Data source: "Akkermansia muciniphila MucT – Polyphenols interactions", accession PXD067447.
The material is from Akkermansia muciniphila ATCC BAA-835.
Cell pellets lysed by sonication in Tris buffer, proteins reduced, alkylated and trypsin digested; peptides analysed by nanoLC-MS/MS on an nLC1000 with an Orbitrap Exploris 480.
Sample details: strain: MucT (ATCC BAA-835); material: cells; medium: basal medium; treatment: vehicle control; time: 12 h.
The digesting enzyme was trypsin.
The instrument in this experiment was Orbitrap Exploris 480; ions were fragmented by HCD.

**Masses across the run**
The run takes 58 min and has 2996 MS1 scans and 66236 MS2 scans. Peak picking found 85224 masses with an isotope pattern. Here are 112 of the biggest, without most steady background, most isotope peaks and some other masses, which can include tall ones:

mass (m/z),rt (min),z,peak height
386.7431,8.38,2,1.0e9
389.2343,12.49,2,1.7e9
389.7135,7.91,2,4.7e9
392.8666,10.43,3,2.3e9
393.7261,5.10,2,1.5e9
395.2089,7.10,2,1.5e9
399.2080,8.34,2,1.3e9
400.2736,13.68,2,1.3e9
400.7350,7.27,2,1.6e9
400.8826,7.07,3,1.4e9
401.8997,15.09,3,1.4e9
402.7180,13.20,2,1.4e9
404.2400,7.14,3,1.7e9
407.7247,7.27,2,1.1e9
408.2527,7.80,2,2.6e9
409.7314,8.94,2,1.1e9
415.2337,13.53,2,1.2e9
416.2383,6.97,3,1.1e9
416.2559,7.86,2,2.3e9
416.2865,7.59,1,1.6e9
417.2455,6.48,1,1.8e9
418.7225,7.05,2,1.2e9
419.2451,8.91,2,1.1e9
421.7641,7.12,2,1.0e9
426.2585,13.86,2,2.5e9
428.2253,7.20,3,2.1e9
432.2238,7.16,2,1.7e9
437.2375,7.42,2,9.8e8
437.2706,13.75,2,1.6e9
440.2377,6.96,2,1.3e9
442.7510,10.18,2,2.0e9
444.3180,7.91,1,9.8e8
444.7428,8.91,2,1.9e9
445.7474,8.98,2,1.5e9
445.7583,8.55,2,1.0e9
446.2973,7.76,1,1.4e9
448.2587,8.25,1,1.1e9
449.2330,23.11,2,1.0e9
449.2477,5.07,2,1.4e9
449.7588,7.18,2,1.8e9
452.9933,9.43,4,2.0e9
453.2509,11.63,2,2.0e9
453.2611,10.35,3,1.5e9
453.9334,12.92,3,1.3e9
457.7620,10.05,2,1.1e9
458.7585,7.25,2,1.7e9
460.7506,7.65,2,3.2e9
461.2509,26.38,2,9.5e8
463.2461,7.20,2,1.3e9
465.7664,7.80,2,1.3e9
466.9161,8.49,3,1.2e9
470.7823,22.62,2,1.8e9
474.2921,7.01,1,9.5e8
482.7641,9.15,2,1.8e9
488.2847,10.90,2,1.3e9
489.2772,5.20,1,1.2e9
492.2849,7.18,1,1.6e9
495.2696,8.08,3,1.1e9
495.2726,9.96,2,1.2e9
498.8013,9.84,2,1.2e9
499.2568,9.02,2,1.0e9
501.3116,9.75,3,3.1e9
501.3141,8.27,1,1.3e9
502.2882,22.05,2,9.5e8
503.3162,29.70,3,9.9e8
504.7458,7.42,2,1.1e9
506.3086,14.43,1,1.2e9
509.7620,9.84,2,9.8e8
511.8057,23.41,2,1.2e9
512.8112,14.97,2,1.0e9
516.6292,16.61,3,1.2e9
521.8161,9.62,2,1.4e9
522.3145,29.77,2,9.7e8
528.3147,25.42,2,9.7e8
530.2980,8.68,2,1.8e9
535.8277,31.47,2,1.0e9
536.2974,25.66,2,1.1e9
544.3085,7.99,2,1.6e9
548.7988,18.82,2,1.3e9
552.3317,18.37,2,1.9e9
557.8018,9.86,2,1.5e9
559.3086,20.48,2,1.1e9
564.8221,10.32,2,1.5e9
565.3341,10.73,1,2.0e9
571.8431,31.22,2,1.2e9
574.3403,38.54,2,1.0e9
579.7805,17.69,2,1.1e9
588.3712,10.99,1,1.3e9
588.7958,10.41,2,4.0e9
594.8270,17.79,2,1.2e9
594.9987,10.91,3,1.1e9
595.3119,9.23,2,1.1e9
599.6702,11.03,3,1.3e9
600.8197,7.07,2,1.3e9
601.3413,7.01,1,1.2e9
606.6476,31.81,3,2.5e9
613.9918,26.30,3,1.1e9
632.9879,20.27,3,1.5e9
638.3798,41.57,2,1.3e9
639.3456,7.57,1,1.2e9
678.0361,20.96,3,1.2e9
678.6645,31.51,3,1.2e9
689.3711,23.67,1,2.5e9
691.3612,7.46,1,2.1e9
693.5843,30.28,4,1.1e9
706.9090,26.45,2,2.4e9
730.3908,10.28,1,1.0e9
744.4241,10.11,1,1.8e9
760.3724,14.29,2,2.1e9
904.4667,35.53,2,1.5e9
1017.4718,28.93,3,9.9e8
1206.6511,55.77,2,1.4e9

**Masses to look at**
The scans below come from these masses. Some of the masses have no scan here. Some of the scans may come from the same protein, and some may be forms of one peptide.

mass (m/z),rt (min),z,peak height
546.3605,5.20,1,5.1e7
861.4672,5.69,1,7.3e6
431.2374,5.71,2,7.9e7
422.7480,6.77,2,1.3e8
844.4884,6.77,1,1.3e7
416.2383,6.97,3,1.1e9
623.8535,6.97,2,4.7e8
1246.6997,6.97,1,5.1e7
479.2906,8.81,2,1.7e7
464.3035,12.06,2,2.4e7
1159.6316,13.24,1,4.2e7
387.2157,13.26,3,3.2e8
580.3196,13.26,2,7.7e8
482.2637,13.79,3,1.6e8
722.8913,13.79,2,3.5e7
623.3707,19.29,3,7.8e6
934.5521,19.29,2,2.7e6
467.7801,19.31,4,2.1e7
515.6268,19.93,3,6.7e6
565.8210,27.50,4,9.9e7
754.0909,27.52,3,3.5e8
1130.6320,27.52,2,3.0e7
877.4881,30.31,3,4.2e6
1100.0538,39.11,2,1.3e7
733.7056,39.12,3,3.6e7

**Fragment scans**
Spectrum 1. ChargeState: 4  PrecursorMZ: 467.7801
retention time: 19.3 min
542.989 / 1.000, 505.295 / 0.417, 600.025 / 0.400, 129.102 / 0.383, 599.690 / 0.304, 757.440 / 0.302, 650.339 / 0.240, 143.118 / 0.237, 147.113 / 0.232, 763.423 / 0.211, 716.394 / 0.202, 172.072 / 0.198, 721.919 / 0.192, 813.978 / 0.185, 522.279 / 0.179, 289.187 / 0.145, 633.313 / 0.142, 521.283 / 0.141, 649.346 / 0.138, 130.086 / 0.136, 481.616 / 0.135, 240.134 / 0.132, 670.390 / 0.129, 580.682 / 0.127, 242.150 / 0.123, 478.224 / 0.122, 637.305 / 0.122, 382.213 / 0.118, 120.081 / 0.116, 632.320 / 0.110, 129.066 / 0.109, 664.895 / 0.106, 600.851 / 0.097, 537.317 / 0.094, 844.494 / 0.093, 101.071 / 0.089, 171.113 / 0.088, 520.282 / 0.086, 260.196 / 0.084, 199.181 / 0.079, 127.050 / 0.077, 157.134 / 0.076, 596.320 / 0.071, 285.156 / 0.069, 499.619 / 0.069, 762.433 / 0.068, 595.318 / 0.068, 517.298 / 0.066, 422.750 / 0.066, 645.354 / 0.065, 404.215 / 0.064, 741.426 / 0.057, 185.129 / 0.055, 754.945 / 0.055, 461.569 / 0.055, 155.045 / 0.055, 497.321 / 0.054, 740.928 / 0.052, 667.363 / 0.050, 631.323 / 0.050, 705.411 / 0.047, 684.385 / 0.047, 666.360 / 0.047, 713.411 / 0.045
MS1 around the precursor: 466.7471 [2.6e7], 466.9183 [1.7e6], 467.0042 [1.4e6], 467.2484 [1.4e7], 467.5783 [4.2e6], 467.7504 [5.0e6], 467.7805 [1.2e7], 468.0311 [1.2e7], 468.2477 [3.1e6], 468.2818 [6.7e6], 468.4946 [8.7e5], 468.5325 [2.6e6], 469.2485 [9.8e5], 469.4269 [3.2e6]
Peak assignments: [(147.11, "y1"), (289.19, "y3"), (404.22, "y4"), (517.30, "y5"), (645.35, "y6"), (716.39, "y7"), (844.49, "y8"), (422.75, "y8++"), (600.85, "y11++"), (664.90, "y12++"), (721.92, "y13++"), (481.62, "y13+++"), (757.44, "y14++"), (505.30, "y14+++"), (813.98, "y15++"), (542.99, "y15+++"), (580.68, "y16+++"), (599.69, "y17+++"), (129.07, "b2"), (242.15, "b3"), (129.10, "y1-H2O"), (130.09, "y1-NH3"), (713.41, "y13-NH3++"), (101.07, "a2"), (143.12, "GI-CO internal"), (157.13, "LA-CO internal"), (171.11, "GI internal"), (185.13, "LA internal"), (600.03, "y17+++ iso1")]
Assignment: AGILANKDKIKAQIDAAK (99%)
From: Thioredoxin domain (Amuc_0147, B2ULU7)

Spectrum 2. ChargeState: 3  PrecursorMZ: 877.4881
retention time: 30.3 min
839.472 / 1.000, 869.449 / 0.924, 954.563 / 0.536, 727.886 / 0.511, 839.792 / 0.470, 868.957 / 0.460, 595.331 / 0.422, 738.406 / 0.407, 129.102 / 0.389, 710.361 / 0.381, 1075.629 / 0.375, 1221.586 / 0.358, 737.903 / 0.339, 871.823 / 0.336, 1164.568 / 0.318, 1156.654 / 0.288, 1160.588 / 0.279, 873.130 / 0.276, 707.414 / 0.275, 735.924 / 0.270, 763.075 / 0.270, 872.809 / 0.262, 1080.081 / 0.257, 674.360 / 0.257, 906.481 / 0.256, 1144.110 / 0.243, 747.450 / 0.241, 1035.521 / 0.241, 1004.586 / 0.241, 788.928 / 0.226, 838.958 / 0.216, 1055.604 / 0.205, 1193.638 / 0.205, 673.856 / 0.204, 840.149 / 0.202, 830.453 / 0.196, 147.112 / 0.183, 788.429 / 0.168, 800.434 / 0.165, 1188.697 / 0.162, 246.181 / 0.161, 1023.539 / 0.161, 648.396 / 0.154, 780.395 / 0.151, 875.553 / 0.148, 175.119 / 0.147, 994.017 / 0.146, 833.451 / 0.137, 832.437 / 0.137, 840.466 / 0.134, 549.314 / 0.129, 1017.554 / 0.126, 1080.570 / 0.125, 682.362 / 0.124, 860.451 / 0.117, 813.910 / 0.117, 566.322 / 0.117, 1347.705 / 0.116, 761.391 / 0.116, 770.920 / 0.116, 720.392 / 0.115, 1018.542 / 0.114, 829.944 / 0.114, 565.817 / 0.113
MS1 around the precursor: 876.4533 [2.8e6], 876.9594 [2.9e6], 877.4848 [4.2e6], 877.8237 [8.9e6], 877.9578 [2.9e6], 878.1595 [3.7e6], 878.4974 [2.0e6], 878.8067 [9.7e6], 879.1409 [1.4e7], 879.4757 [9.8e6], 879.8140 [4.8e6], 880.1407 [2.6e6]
Peak assignments: [(147.11, "y1"), (246.18, "y2"), (954.56, "y9"), (1055.60, "y10"), (1156.65, "y11"), (761.39, "b6"), (832.44, "b7"), (1017.55, "b9"), (565.82, "b10++"), (673.86, "b12++"), (737.90, "b13++"), (788.43, "b14++"), (838.96, "b15++"), (129.10, "y1-H2O"), (829.94, "b15-H2O++"), (871.82, "p-NH3+++"), (566.32, "b10++ iso1"), (674.36, "b12++ iso1"), (738.41, "b13++ iso1"), (788.93, "b14++ iso1")]
Assignment: DVRNYLAGKLTDKTTPAEALQVVK (90%)
From: Thioredoxin domain (Amuc_0147, B2ULU7)

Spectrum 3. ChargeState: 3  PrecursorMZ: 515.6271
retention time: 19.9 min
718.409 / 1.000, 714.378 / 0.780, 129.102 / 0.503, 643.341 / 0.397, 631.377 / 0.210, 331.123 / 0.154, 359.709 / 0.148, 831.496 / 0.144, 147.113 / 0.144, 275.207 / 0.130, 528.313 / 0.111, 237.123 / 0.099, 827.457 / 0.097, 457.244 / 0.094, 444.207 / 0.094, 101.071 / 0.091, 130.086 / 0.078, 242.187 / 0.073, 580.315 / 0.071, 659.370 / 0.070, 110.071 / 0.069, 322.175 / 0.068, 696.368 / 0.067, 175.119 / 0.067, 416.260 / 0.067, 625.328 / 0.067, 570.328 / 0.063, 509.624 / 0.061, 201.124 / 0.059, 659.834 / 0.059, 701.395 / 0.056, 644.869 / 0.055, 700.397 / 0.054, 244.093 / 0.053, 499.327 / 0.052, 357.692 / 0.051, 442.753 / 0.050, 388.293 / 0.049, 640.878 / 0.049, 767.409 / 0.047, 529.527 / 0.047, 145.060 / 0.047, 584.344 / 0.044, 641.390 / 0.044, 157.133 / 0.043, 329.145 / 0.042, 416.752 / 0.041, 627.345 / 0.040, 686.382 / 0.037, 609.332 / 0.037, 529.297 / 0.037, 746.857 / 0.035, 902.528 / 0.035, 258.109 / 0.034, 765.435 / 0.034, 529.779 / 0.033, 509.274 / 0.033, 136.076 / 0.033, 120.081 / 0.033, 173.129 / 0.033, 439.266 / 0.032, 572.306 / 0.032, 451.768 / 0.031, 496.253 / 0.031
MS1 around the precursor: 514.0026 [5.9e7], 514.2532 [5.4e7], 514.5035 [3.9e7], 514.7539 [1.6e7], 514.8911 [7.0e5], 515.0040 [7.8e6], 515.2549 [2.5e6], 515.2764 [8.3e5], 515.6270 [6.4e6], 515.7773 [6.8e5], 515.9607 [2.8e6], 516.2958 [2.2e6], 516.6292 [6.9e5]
Peak assignments: [(147.11, "y1"), (275.21, "y2"), (388.29, "y3"), (631.38, "y5"), (718.41, "y6"), (359.71, "y6++"), (831.50, "y7"), (902.53, "y8"), (451.77, "y8++"), (580.32, "y11++"), (145.06, "b2"), (528.31, "b6"), (643.34, "b7"), (322.18, "b7++"), (714.38, "b8"), (357.69, "b8++"), (827.46, "b9"), (129.10, "y1-H2O"), (130.09, "y1-NH3"), (499.33, "y4-NH3"), (700.40, "y6-H2O"), (439.27, "b5-H2O"), (625.33, "b7-H2O"), (696.37, "b8-H2O"), (686.38, "a8"), (509.62, "p-H2O+++"), (173.13, "LS-CO internal"), (201.12, "LS internal"), (242.19, "LK internal"), (244.09, "DQ internal"), (258.11, "AAD internal"), (329.15, "AADA internal"), (331.12, "SDQ internal"), (444.21, "LSDQ internal"), (101.07, "Q immonium")]
Assignment: SGLKAADALSDQLKK (99%)
From: Thioredoxin domain (Amuc_0147, B2ULU7)

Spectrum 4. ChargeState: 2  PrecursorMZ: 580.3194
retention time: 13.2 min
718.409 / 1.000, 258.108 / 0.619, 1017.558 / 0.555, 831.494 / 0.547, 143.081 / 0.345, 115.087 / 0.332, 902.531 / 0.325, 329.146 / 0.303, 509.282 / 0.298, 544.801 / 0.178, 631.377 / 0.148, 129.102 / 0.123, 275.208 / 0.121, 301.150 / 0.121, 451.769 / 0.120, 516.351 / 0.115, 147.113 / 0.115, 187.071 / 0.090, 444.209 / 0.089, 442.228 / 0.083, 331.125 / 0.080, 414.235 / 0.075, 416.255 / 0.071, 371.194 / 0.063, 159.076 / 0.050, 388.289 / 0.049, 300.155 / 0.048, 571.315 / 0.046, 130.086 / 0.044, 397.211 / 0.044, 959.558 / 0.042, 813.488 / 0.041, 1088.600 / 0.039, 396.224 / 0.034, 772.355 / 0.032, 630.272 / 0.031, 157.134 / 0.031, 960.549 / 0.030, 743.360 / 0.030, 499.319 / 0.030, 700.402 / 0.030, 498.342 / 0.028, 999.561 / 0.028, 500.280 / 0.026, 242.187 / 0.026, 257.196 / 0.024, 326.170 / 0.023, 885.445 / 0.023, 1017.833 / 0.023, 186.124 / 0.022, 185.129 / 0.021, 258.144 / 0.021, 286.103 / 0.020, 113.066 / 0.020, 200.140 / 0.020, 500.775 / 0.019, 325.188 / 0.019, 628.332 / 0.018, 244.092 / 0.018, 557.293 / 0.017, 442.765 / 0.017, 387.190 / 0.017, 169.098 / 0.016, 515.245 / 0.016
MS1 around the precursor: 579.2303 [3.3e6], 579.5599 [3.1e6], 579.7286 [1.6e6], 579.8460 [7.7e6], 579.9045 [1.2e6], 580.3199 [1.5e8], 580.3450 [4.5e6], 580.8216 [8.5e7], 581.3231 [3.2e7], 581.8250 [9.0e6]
Compared with scan 3, this peptide measures about 385.24 Da lighter. Shared peaks include that scan's y1, y2, y3, y5, y6, y7, y8 and y8++. Moved by the same mass: that scan's b6 to 143.08 (b2 here), b7 to 258.11 (b3 here), b8 to 329.15 (b4 here), b9 to 442.23 (b5 here).
Peak assignments: [(147.11, "y1"), (275.21, "y2"), (388.29, "y3"), (516.35, "y4"), (631.38, "y5"), (718.41, "y6"), (831.49, "y7"), (902.53, "y8"), (451.77, "y8++"), (1017.56, "y9"), (509.28, "y9++"), (1088.60, "y10"), (544.80, "y10++"), (143.08, "b2"), (258.11, "b3"), (329.15, "b4"), (442.23, "b5"), (129.10, "y1-H2O"), (130.09, "y1-NH3"), (257.20, "y2-H2O"), (498.34, "y4-H2O"), (499.32, "y4-NH3"), (700.40, "y6-H2O"), (813.49, "y7-H2O"), (442.77, "y8-H2O++"), (500.28, "y9-H2O++"), (115.09, "a2"), (301.15, "a4"), (414.24, "a5"), (571.32, "p-H2O++"), (157.13, "AL-CO internal"), (159.08, "AD-CO internal"), (185.13, "AL internal"), (187.07, "AD internal"), (242.19, "LK internal"), (244.09, "DQ internal"), (300.16, "DAL internal"), (331.13, "SDQ internal"), (371.19, "ADAL internal"), (387.19, "DALS internal"), (444.21, "LSDQ internal")]
Assignment: AADALSDQLKK (99%)
From: Thioredoxin domain (Amuc_0147, B2ULU7)

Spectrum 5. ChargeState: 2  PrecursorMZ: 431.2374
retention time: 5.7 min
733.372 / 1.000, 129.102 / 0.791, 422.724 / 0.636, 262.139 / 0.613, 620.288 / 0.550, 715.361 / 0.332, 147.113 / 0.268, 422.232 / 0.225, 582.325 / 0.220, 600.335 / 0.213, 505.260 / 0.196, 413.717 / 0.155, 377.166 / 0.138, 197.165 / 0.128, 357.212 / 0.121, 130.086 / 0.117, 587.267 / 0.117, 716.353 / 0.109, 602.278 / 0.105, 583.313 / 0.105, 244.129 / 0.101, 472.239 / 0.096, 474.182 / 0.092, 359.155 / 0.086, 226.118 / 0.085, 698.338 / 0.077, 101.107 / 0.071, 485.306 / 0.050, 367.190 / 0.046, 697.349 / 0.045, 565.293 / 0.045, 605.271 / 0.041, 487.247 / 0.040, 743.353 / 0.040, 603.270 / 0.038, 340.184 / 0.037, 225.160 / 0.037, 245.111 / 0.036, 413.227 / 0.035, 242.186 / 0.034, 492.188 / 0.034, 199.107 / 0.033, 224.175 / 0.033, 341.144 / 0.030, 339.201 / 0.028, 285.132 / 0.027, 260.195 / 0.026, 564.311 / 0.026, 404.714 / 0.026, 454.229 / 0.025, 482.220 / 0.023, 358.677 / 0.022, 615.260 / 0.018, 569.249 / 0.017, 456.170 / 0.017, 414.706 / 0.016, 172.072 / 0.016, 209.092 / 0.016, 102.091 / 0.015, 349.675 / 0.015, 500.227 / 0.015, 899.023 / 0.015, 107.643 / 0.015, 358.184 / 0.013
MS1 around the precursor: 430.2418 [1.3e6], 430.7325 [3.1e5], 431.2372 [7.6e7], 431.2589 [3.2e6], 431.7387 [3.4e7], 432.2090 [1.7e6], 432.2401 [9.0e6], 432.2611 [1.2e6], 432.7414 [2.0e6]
Peak assignments: [(147.11, "y1"), (262.14, "y2"), (377.17, "y3"), (505.26, "y4"), (620.29, "y5"), (733.37, "y6"), (367.19, "y6++"), (242.19, "b2"), (357.21, "b3"), (485.31, "b4"), (600.34, "b5"), (715.36, "b6"), (358.18, "b6++"), (129.10, "y1-H2O"), (130.09, "y1-NH3"), (244.13, "y2-H2O"), (245.11, "y2-NH3"), (359.16, "y3-H2O"), (487.25, "y4-H2O"), (602.28, "y5-H2O"), (358.68, "y6-NH3++"), (224.18, "b2-H2O"), (225.16, "b2-NH3"), (339.20, "b3-H2O"), (340.18, "b3-NH3"), (582.33, "b5-H2O"), (583.31, "b5-NH3"), (697.35, "b6-H2O"), (698.34, "b6-NH3"), (101.11, "a1"), (422.23, "p-H2O++"), (422.72, "p-NH3++"), (472.24, "LDKD internal"), (474.18, "DKDD internal")]
Assignment: KLDKDDK (99%)
From: Thioredoxin domain (Amuc_0147, B2ULU7)

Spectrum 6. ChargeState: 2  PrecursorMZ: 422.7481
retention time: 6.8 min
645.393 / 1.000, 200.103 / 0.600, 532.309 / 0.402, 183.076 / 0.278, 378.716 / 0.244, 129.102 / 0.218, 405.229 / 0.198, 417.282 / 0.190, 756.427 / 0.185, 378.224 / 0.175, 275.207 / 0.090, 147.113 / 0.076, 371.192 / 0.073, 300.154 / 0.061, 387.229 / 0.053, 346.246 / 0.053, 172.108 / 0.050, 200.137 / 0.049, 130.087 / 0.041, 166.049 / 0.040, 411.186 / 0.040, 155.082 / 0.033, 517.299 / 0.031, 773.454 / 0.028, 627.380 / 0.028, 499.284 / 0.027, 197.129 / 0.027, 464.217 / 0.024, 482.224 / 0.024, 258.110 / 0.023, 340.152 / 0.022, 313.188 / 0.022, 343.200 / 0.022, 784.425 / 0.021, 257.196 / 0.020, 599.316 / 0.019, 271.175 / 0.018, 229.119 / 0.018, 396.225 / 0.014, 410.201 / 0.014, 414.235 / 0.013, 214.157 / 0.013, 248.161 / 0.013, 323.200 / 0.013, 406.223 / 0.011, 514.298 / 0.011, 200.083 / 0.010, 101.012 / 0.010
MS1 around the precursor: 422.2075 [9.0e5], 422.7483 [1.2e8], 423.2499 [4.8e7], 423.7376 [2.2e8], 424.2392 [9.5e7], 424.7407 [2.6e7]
Peak assignments: [(147.11, "y1"), (275.21, "y2"), (346.25, "y3"), (417.28, "y4"), (532.31, "y5"), (645.39, "y6"), (323.20, "y6++"), (773.45, "y7"), (387.23, "y7++"), (200.10, "b2"), (313.19, "b3"), (129.10, "y1-H2O"), (130.09, "y1-NH3"), (257.20, "y2-H2O"), (514.30, "y5-H2O"), (627.38, "y6-H2O"), (756.43, "y7-NH3"), (378.22, "y7-H2O++"), (378.72, "y7-NH3++"), (183.08, "b2-NH3"), (410.20, "b4-H2O"), (411.19, "b4-NH3"), (482.22, "b5-NH3"), (172.11, "a2"), (414.24, "p-NH3++"), (229.12, "ID internal"), (258.11, "DAA internal"), (271.18, "AAK internal"), (300.15, "IDA internal"), (371.19, "IDAA internal")]
Assignment: AQIDAAKK (99%)
From: Thioredoxin domain (Amuc_0147, B2ULU7)

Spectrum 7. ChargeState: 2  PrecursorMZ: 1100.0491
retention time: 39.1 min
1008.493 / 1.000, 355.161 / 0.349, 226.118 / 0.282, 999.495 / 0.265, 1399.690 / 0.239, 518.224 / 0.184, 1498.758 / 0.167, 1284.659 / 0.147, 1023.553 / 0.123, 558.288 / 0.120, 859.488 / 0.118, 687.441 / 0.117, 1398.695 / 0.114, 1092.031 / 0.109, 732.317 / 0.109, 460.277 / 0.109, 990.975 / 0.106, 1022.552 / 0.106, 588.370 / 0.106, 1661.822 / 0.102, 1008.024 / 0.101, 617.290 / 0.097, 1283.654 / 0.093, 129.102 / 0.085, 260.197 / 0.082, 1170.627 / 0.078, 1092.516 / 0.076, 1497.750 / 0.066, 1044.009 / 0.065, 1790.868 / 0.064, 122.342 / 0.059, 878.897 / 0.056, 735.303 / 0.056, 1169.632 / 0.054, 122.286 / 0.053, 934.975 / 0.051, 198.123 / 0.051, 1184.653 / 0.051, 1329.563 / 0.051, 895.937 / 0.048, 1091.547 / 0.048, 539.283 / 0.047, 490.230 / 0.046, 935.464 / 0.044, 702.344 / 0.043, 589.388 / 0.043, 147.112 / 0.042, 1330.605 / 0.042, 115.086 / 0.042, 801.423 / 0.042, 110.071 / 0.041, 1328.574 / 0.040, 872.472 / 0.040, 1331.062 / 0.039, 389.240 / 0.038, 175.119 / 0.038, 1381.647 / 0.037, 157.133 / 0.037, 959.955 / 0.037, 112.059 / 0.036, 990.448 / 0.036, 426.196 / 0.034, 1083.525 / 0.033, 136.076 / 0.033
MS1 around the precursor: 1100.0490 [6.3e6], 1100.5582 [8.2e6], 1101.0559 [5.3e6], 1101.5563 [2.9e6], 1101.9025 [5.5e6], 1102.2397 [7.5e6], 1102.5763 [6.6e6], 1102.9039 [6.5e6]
Peak assignments: [(147.11, "y1"), (260.20, "y2"), (389.24, "y3"), (460.28, "y4"), (588.37, "y5"), (687.44, "y6"), (859.49, "y8"), (1022.55, "y9"), (1169.63, "y10"), (1283.65, "y11"), (1398.70, "y12"), (1497.75, "y13"), (539.28, "b5"), (702.34, "b6"), (801.42, "b7"), (129.10, "y1-H2O"), (1381.65, "y12-NH3"), (157.13, "a2"), (1091.55, "p-NH3++"), (355.16, "PQE internal"), (426.20, "APQE internal"), (518.22, "PQEY internal"), (617.29, "PQEYV internal"), (732.32, "PQEYVD internal"), (136.08, "Y immonium"), (1023.55, "y9 iso1"), (1170.63, "y10 iso1")]
Assignment: LAPQEYVDNFYGDVKAEIK (99%)
From: Thioredoxin domain (Amuc_0147, B2ULU7)

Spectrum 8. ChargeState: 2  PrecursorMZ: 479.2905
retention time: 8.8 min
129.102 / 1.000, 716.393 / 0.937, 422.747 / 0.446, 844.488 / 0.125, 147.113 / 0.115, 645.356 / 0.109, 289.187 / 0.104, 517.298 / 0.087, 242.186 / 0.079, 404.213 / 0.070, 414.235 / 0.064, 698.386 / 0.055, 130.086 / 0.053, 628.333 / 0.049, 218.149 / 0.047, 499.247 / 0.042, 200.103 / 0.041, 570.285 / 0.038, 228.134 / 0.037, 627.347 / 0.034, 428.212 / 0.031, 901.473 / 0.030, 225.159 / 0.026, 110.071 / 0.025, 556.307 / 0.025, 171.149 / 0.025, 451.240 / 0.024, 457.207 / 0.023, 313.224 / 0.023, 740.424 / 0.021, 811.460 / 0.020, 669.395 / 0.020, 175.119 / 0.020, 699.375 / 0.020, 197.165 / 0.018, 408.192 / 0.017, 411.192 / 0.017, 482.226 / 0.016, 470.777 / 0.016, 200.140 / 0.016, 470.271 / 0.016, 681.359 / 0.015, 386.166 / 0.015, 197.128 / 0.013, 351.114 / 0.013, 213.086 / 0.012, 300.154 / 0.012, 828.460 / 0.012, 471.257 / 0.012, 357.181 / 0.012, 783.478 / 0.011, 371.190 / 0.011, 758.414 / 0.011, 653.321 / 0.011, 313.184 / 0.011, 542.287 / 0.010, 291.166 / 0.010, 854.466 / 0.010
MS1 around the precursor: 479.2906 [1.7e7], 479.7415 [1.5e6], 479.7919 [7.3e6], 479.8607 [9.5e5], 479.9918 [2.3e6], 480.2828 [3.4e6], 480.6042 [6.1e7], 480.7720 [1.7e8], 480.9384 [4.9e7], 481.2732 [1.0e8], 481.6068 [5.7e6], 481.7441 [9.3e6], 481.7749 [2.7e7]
Relative to scan 1, the neutral mass is about 910.52 Da lighter. The peaks in common include scan 1's y1, y3, y4, y5, y6, y7, y8 and y8++.
Peak assignments: [(147.11, "y1"), (218.15, "y2"), (289.19, "y3"), (404.21, "y4"), (517.30, "y5"), (645.36, "y6"), (716.39, "y7"), (844.49, "y8"), (422.75, "y8++"), (242.19, "b2"), (313.22, "b3"), (669.40, "b6"), (740.42, "b7"), (811.46, "b8"), (129.10, "y1-H2O"), (130.09, "y1-NH3"), (200.14, "y2-H2O"), (627.35, "y6-H2O"), (628.33, "y6-NH3"), (698.39, "y7-H2O"), (414.24, "y8-NH3++"), (225.16, "b2-NH3"), (470.78, "p-NH3++"), (200.10, "AQ internal"), (300.15, "IDA internal"), (313.18, "AQI internal"), (371.19, "IDAA internal"), (428.21, "AQID internal")]
Assignment: IKAQIDAAK (99%)
From: Thioredoxin domain (Amuc_0147, B2ULU7)

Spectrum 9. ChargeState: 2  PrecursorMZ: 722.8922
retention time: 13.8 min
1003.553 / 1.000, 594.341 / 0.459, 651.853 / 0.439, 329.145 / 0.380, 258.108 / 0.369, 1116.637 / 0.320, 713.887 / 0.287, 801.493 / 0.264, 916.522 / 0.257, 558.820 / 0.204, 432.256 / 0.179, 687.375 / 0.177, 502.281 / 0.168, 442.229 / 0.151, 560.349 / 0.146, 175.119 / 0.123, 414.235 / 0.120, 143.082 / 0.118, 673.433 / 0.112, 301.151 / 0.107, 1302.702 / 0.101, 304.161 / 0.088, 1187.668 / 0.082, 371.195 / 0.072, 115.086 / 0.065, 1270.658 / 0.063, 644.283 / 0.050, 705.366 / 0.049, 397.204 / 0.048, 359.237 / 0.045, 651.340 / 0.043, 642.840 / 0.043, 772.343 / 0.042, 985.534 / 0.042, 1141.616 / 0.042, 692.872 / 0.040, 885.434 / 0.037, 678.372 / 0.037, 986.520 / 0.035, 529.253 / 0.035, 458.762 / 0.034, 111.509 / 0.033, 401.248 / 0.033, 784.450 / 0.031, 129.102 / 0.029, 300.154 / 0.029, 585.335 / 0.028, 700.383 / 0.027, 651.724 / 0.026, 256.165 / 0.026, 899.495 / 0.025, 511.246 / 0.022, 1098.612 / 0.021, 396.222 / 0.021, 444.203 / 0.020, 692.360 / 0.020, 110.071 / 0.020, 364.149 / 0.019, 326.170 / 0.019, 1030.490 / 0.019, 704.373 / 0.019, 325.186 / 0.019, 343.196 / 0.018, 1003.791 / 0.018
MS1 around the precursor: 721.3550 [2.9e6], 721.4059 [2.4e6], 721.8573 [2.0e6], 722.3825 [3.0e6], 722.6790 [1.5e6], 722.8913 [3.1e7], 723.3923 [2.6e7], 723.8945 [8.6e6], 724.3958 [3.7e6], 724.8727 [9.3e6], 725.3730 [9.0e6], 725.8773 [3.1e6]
Against scan 4, the neutral mass is about 285.15 Da heavier. Shared peaks include scan 4's b2, b3, b4 and b5. Shifted by that mass: that scan's y1 to 432.26 (y3 here), y2 to 560.35 (y4 here), y3 to 673.43 (y5 here), y4 to 801.49 (y6 here), y5 to 916.52 (y7 here).
Peak assignments: [(175.12, "y1"), (304.16, "y2"), (432.26, "y3"), (560.35, "y4"), (673.43, "y5"), (801.49, "y6"), (401.25, "y6++"), (916.52, "y7"), (458.76, "y7++"), (1003.55, "y8"), (502.28, "y8++"), (1116.64, "y9"), (558.82, "y9++"), (1187.67, "y10"), (594.34, "y10++"), (1302.70, "y11"), (651.85, "y11++"), (687.38, "y12++"), (143.08, "b2"), (258.11, "b3"), (329.15, "b4"), (442.23, "b5"), (529.25, "b6"), (644.28, "b7"), (772.34, "b8"), (885.43, "b9"), (1141.62, "b11"), (1270.66, "b12"), (899.50, "y7-NH3"), (985.53, "y8-H2O"), (986.52, "y8-NH3"), (1098.61, "y9-H2O"), (585.34, "y10-H2O++"), (642.84, "y11-H2O++"), (678.37, "y12-H2O++"), (511.25, "b6-H2O"), (115.09, "a2"), (301.15, "a4"), (414.24, "a5"), (713.89, "p-H2O++"), (300.15, "DAL internal"), (371.20, "ADAL internal")]
Assignment: AADALSDQLKKER (99%)
From: Thioredoxin domain (Amuc_0147, B2ULU7)

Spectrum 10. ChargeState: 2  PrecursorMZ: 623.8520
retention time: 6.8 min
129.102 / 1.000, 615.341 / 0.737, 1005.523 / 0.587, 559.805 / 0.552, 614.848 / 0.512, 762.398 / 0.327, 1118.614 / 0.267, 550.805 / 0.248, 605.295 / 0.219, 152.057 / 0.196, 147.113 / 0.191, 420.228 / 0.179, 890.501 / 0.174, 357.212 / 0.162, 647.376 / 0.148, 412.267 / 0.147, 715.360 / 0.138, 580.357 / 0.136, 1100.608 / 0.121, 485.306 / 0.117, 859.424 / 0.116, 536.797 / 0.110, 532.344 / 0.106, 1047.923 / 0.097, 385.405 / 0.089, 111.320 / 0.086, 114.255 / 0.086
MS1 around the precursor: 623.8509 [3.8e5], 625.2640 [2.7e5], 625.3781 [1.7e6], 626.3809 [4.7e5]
Against scan 5, this peptide measures about 385.23 Da heavier. Recurring here: that scan's b3, b4, b6 and y1. Moved by the same mass, divided by the ion's charge: that scan's b6++ to 550.81 (b10++ here), y2 to 647.38 (y6 here), y3 to 762.40 (y7 here), y4 to 890.50 (y8 here), y5 to 1005.52 (y9 here).
Peak assignments: [(147.11, "y1"), (532.34, "y5"), (647.38, "y6"), (762.40, "y7"), (890.50, "y8"), (1005.52, "y9"), (1118.61, "y10"), (559.81, "y10++"), (357.21, "b3"), (485.31, "b4"), (715.36, "b6"), (1100.61, "b10"), (550.81, "b10++"), (129.10, "y1-H2O"), (614.85, "p-H2O++"), (615.34, "p-NH3++")]
Assignment: KLDKDDKSGLK (99%)
From: Thioredoxin domain (Amuc_0147, B2ULU7)

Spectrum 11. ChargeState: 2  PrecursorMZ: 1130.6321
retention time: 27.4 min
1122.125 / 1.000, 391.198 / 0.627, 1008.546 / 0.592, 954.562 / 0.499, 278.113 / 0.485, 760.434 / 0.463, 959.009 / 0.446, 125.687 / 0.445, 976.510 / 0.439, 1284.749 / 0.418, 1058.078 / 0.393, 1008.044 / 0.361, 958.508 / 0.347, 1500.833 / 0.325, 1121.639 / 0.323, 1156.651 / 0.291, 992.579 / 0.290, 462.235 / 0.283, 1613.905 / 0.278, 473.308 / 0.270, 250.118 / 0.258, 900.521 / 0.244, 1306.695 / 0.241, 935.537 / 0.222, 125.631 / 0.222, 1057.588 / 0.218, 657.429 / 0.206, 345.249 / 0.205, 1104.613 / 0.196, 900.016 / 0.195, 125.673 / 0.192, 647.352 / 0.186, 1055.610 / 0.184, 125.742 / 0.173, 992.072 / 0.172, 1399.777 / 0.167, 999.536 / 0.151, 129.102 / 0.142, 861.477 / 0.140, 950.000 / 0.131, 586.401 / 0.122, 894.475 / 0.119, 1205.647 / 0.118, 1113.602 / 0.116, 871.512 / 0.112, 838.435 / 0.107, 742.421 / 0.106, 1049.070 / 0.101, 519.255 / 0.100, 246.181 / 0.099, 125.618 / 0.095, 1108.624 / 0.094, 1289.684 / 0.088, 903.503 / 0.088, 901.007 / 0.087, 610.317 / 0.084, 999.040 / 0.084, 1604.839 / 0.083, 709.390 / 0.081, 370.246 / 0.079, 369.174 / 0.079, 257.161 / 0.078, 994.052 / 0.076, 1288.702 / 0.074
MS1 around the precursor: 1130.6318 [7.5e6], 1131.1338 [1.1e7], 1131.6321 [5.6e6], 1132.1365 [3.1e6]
Relative to scan 2, the neutral mass is about 370.19 Da lighter. Shared peaks include that scan's y2, y9, y10 and y11. Shifted by that mass: scan 2's b6 to 391.20 (b3 here), b7 to 462.24 (b4 here), b9 to 647.35 (b6 here).
Peak assignments: [(246.18, "y2"), (345.25, "y3"), (473.31, "y4"), (657.43, "y6"), (954.56, "y9"), (1055.61, "y10"), (1156.65, "y11"), (1284.75, "y12"), (1399.78, "y13"), (1500.83, "y14"), (1613.91, "y15"), (871.51, "y16++"), (900.02, "y17++"), (935.54, "y18++"), (992.07, "y19++"), (278.11, "b2"), (391.20, "b3"), (462.24, "b4"), (519.26, "b5"), (647.35, "b6"), (760.43, "b7"), (861.48, "b8"), (976.51, "b9"), (1104.61, "b10"), (1205.65, "b11"), (1306.70, "b12"), (894.48, "b17++"), (958.51, "b18++"), (1008.04, "b19++"), (1057.59, "b20++"), (129.10, "y1-H2O"), (742.42, "b7-H2O"), (1289.68, "b12-NH3"), (950.00, "b18-NH3++"), (999.04, "b19-H2O++"), (999.54, "b19-NH3++"), (1049.07, "b20-NH3++"), (250.12, "a2"), (1122.13, "p-NH3++"), (257.16, "AGK internal"), (369.17, "PAEA internal"), (370.25, "LAGK internal"), (610.32, "PAEALQ internal"), (900.52, "y17++ iso1"), (959.01, "b18++ iso1"), (992.58, "y19++ iso1"), (1008.55, "b19++ iso1")]
Assignment: NYLAGKLTDKTTPAEALQVVK (99%)
From: Thioredoxin domain (Amuc_0147, B2ULU7)

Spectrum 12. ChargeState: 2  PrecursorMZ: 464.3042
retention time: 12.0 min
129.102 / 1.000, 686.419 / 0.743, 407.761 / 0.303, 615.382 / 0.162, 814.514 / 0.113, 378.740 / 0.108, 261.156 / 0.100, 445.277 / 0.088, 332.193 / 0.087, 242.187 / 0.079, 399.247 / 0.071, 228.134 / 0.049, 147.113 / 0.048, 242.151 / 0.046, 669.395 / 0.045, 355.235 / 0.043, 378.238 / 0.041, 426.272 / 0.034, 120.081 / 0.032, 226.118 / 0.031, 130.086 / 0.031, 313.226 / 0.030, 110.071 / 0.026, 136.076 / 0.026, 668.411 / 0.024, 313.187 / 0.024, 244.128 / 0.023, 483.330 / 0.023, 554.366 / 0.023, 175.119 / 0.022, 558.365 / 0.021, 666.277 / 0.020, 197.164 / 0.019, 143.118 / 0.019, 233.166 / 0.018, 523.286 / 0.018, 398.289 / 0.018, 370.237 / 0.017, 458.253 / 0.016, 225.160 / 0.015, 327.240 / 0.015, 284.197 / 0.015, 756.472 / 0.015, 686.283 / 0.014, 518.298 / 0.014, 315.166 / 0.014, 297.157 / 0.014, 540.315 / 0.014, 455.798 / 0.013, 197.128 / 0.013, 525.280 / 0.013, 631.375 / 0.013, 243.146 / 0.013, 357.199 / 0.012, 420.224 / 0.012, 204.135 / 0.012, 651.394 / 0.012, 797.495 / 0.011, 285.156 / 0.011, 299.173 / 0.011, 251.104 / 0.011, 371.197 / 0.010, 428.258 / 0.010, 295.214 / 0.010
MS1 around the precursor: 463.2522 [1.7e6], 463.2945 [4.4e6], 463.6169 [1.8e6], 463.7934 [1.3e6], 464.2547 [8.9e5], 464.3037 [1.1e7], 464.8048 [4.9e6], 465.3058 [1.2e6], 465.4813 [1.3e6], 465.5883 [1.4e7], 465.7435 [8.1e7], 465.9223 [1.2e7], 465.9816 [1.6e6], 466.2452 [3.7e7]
Peak assignments: [(147.11, "y1"), (261.16, "y2"), (332.19, "y3"), (445.28, "y4"), (558.37, "y5"), (615.38, "y6"), (686.42, "y7"), (814.51, "y8"), (407.76, "y8++"), (242.19, "b2"), (313.23, "b3"), (483.33, "b5"), (129.10, "y1-H2O"), (130.09, "y1-NH3"), (243.15, "y2-H2O"), (244.13, "y2-NH3"), (315.17, "y3-NH3"), (669.40, "y7-NH3"), (797.50, "y8-NH3"), (399.25, "y8-NH3++"), (225.16, "b2-NH3"), (295.21, "b3-H2O"), (233.17, "b5-H2O++"), (242.15, "AGI internal"), (284.20, "GIL internal"), (299.17, "LAN internal"), (355.24, "AGIL internal")]
Assignment: IKAGILANK (99%)
From: Thioredoxin domain (Amuc_0147, B2ULU7)

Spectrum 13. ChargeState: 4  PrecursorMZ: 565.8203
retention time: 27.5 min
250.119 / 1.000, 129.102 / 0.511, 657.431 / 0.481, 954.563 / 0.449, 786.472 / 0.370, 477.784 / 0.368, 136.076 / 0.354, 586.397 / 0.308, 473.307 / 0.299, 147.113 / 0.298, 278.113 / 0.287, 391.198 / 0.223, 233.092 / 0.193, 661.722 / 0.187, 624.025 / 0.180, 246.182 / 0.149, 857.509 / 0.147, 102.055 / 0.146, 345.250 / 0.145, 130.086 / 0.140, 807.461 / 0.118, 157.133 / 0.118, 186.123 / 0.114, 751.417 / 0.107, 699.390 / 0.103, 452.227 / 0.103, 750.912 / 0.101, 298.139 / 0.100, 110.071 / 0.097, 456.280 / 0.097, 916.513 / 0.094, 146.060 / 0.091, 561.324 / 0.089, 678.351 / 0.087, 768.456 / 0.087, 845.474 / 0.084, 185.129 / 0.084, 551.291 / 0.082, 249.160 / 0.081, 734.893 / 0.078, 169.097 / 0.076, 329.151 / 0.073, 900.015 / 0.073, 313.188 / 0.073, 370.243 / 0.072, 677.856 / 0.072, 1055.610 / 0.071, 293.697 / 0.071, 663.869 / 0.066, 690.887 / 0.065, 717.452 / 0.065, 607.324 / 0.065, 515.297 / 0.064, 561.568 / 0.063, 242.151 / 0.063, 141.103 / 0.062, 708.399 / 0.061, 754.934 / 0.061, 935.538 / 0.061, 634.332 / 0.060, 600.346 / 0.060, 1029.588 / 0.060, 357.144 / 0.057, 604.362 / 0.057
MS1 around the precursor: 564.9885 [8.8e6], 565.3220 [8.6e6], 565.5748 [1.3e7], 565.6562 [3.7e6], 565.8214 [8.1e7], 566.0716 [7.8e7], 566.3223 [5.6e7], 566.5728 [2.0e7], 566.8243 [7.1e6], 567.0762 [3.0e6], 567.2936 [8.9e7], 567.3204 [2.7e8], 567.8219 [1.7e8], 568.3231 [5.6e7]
Same neutral mass as scan 11, at another charge and at about the same time. The peaks in common include that scan's y2, y3, y4, y6, y9, y10, y17++ and y18++.
Peak assignments: [(147.11, "y1"), (246.18, "y2"), (345.25, "y3"), (473.31, "y4"), (586.40, "y5"), (293.70, "y5++"), (657.43, "y6"), (786.47, "y7"), (857.51, "y8"), (954.56, "y9"), (477.78, "y9++"), (1055.61, "y10"), (750.91, "y14++"), (807.46, "y15++"), (900.02, "y17++"), (600.35, "y17+++"), (935.54, "y18++"), (624.03, "y18+++"), (661.72, "y19+++"), (278.11, "b2"), (391.20, "b3"), (129.10, "y1-H2O"), (130.09, "y1-NH3"), (456.28, "y4-NH3"), (768.46, "y7-H2O"), (250.12, "a2"), (561.57, "p-NH3++++"), (141.10, "PA-CO internal"), (157.13, "LA-CO internal"), (169.10, "PA internal"), (185.13, "LA internal"), (186.12, "GK internal"), (242.15, "LQ internal"), (298.14, "PAE internal"), (313.19, "ALQ internal"), (370.24, "LAGK internal"), (102.06, "E immonium"), (136.08, "Y immonium"), (751.42, "y14++ iso1")]
Assignment: NYLAGKLTDKTTPAEALQVVK (99%)
From: Thioredoxin domain (Amuc_0147, B2ULU7)

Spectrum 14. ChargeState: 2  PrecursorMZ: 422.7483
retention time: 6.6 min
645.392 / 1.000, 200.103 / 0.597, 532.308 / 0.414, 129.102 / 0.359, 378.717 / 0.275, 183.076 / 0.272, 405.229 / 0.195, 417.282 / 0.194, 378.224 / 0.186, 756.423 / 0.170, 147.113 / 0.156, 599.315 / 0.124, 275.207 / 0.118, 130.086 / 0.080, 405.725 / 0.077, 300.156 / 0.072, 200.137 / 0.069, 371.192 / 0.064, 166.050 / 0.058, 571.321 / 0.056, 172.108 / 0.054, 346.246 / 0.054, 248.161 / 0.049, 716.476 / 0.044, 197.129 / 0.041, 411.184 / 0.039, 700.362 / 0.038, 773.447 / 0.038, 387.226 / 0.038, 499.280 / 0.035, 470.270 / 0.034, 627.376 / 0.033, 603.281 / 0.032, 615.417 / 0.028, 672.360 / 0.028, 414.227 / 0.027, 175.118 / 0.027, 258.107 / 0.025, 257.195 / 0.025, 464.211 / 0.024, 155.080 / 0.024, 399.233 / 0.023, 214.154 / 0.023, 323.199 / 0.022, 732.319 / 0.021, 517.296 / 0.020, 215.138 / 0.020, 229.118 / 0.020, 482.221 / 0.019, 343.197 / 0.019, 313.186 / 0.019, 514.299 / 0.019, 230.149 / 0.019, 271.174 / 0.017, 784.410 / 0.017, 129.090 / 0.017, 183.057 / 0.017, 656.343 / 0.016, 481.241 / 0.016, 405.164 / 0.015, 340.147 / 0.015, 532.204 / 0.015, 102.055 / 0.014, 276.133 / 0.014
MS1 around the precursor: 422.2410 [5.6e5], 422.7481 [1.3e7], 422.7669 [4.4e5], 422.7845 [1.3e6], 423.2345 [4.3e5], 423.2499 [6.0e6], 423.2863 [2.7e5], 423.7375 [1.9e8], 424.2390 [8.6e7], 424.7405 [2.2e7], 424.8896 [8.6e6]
The same precursor as scan 6 and at about the same time. The peaks in common include scan 6's y2, y3, y4, y5, y6, y6++, y7 and y7++.
Peak assignments: [(147.11, "y1"), (275.21, "y2"), (346.25, "y3"), (417.28, "y4"), (532.31, "y5"), (645.39, "y6"), (323.20, "y6++"), (773.45, "y7"), (387.23, "y7++"), (200.10, "b2"), (313.19, "b3"), (129.10, "y1-H2O"), (130.09, "y1-NH3"), (257.20, "y2-H2O"), (514.30, "y5-H2O"), (627.38, "y6-H2O"), (756.42, "y7-NH3"), (378.22, "y7-H2O++"), (378.72, "y7-NH3++"), (183.08, "b2-NH3"), (411.18, "b4-NH3"), (481.24, "b5-H2O"), (482.22, "b5-NH3"), (172.11, "a2"), (200.14, "AK internal"), (229.12, "ID internal"), (258.11, "DAA internal"), (271.17, "AAK internal"), (300.16, "IDA internal"), (371.19, "IDAA internal")]
Assignment: AQIDAAKK (99%)
From: Thioredoxin domain (Amuc_0147, B2ULU7)
Likely interfering peptide: RIEAETK [z=2] - y2 248.16, b3 399.23, b4 470.27, b5 599.32, b6 700.36

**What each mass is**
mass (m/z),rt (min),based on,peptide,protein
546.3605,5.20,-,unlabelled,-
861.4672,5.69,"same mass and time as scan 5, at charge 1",KLDKDDK,Thioredoxin domain (B2ULU7)
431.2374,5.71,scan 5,KLDKDDK,Thioredoxin domain (B2ULU7)
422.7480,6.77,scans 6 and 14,AQIDAAKK,Thioredoxin domain (B2ULU7)
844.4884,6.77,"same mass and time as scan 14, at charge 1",AQIDAAKK,Thioredoxin domain (B2ULU7)
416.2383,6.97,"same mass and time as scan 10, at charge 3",KLDKDDKSGLK,Thioredoxin domain (B2ULU7)
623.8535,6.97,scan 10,KLDKDDKSGLK,Thioredoxin domain (B2ULU7)
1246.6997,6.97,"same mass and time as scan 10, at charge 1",KLDKDDKSGLK,Thioredoxin domain (B2ULU7)
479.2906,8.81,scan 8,IKAQIDAAK,Thioredoxin domain (B2ULU7)
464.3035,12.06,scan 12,IKAGILANK,Thioredoxin domain (B2ULU7)
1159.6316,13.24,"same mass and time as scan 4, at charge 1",AADALSDQLKK,Thioredoxin domain (B2ULU7)
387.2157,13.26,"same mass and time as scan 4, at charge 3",AADALSDQLKK,Thioredoxin domain (B2ULU7)
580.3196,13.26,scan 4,AADALSDQLKK,Thioredoxin domain (B2ULU7)
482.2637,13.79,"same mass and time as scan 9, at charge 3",AADALSDQLKKER,Thioredoxin domain (B2ULU7)
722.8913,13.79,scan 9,AADALSDQLKKER,Thioredoxin domain (B2ULU7)
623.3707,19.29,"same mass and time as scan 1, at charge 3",AGILANKDKIKAQIDAAK,Thioredoxin domain (B2ULU7)
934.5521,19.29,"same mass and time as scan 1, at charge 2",AGILANKDKIKAQIDAAK,Thioredoxin domain (B2ULU7)
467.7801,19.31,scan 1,AGILANKDKIKAQIDAAK,Thioredoxin domain (B2ULU7)
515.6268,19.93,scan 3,SGLKAADALSDQLKK,Thioredoxin domain (B2ULU7)
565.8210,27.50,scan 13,NYLAGKLTDKTTPAEALQVVK,Thioredoxin domain (B2ULU7)
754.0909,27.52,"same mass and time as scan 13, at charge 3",NYLAGKLTDKTTPAEALQVVK,Thioredoxin domain (B2ULU7)
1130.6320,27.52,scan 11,NYLAGKLTDKTTPAEALQVVK,Thioredoxin domain (B2ULU7)
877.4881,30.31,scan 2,DVRNYLAGKLTDKTTPAEALQVVK,Thioredoxin domain (B2ULU7)
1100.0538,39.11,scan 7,LAPQEYVDNFYGDVKAEIK,Thioredoxin domain (B2ULU7)
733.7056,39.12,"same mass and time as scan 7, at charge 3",LAPQEYVDNFYGDVKAEIK,Thioredoxin domain (B2ULU7)

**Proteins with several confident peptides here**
- Scans 1, 2, 3, 4, 5, 6, 7, 8, 9, 10, 11, 12, 13 and 14: 12 peptides of Thioredoxin domain (Amuc_0147, B2ULU7). These scans cover residues 173-215, 217-240 and 297-317 of its 321 residues.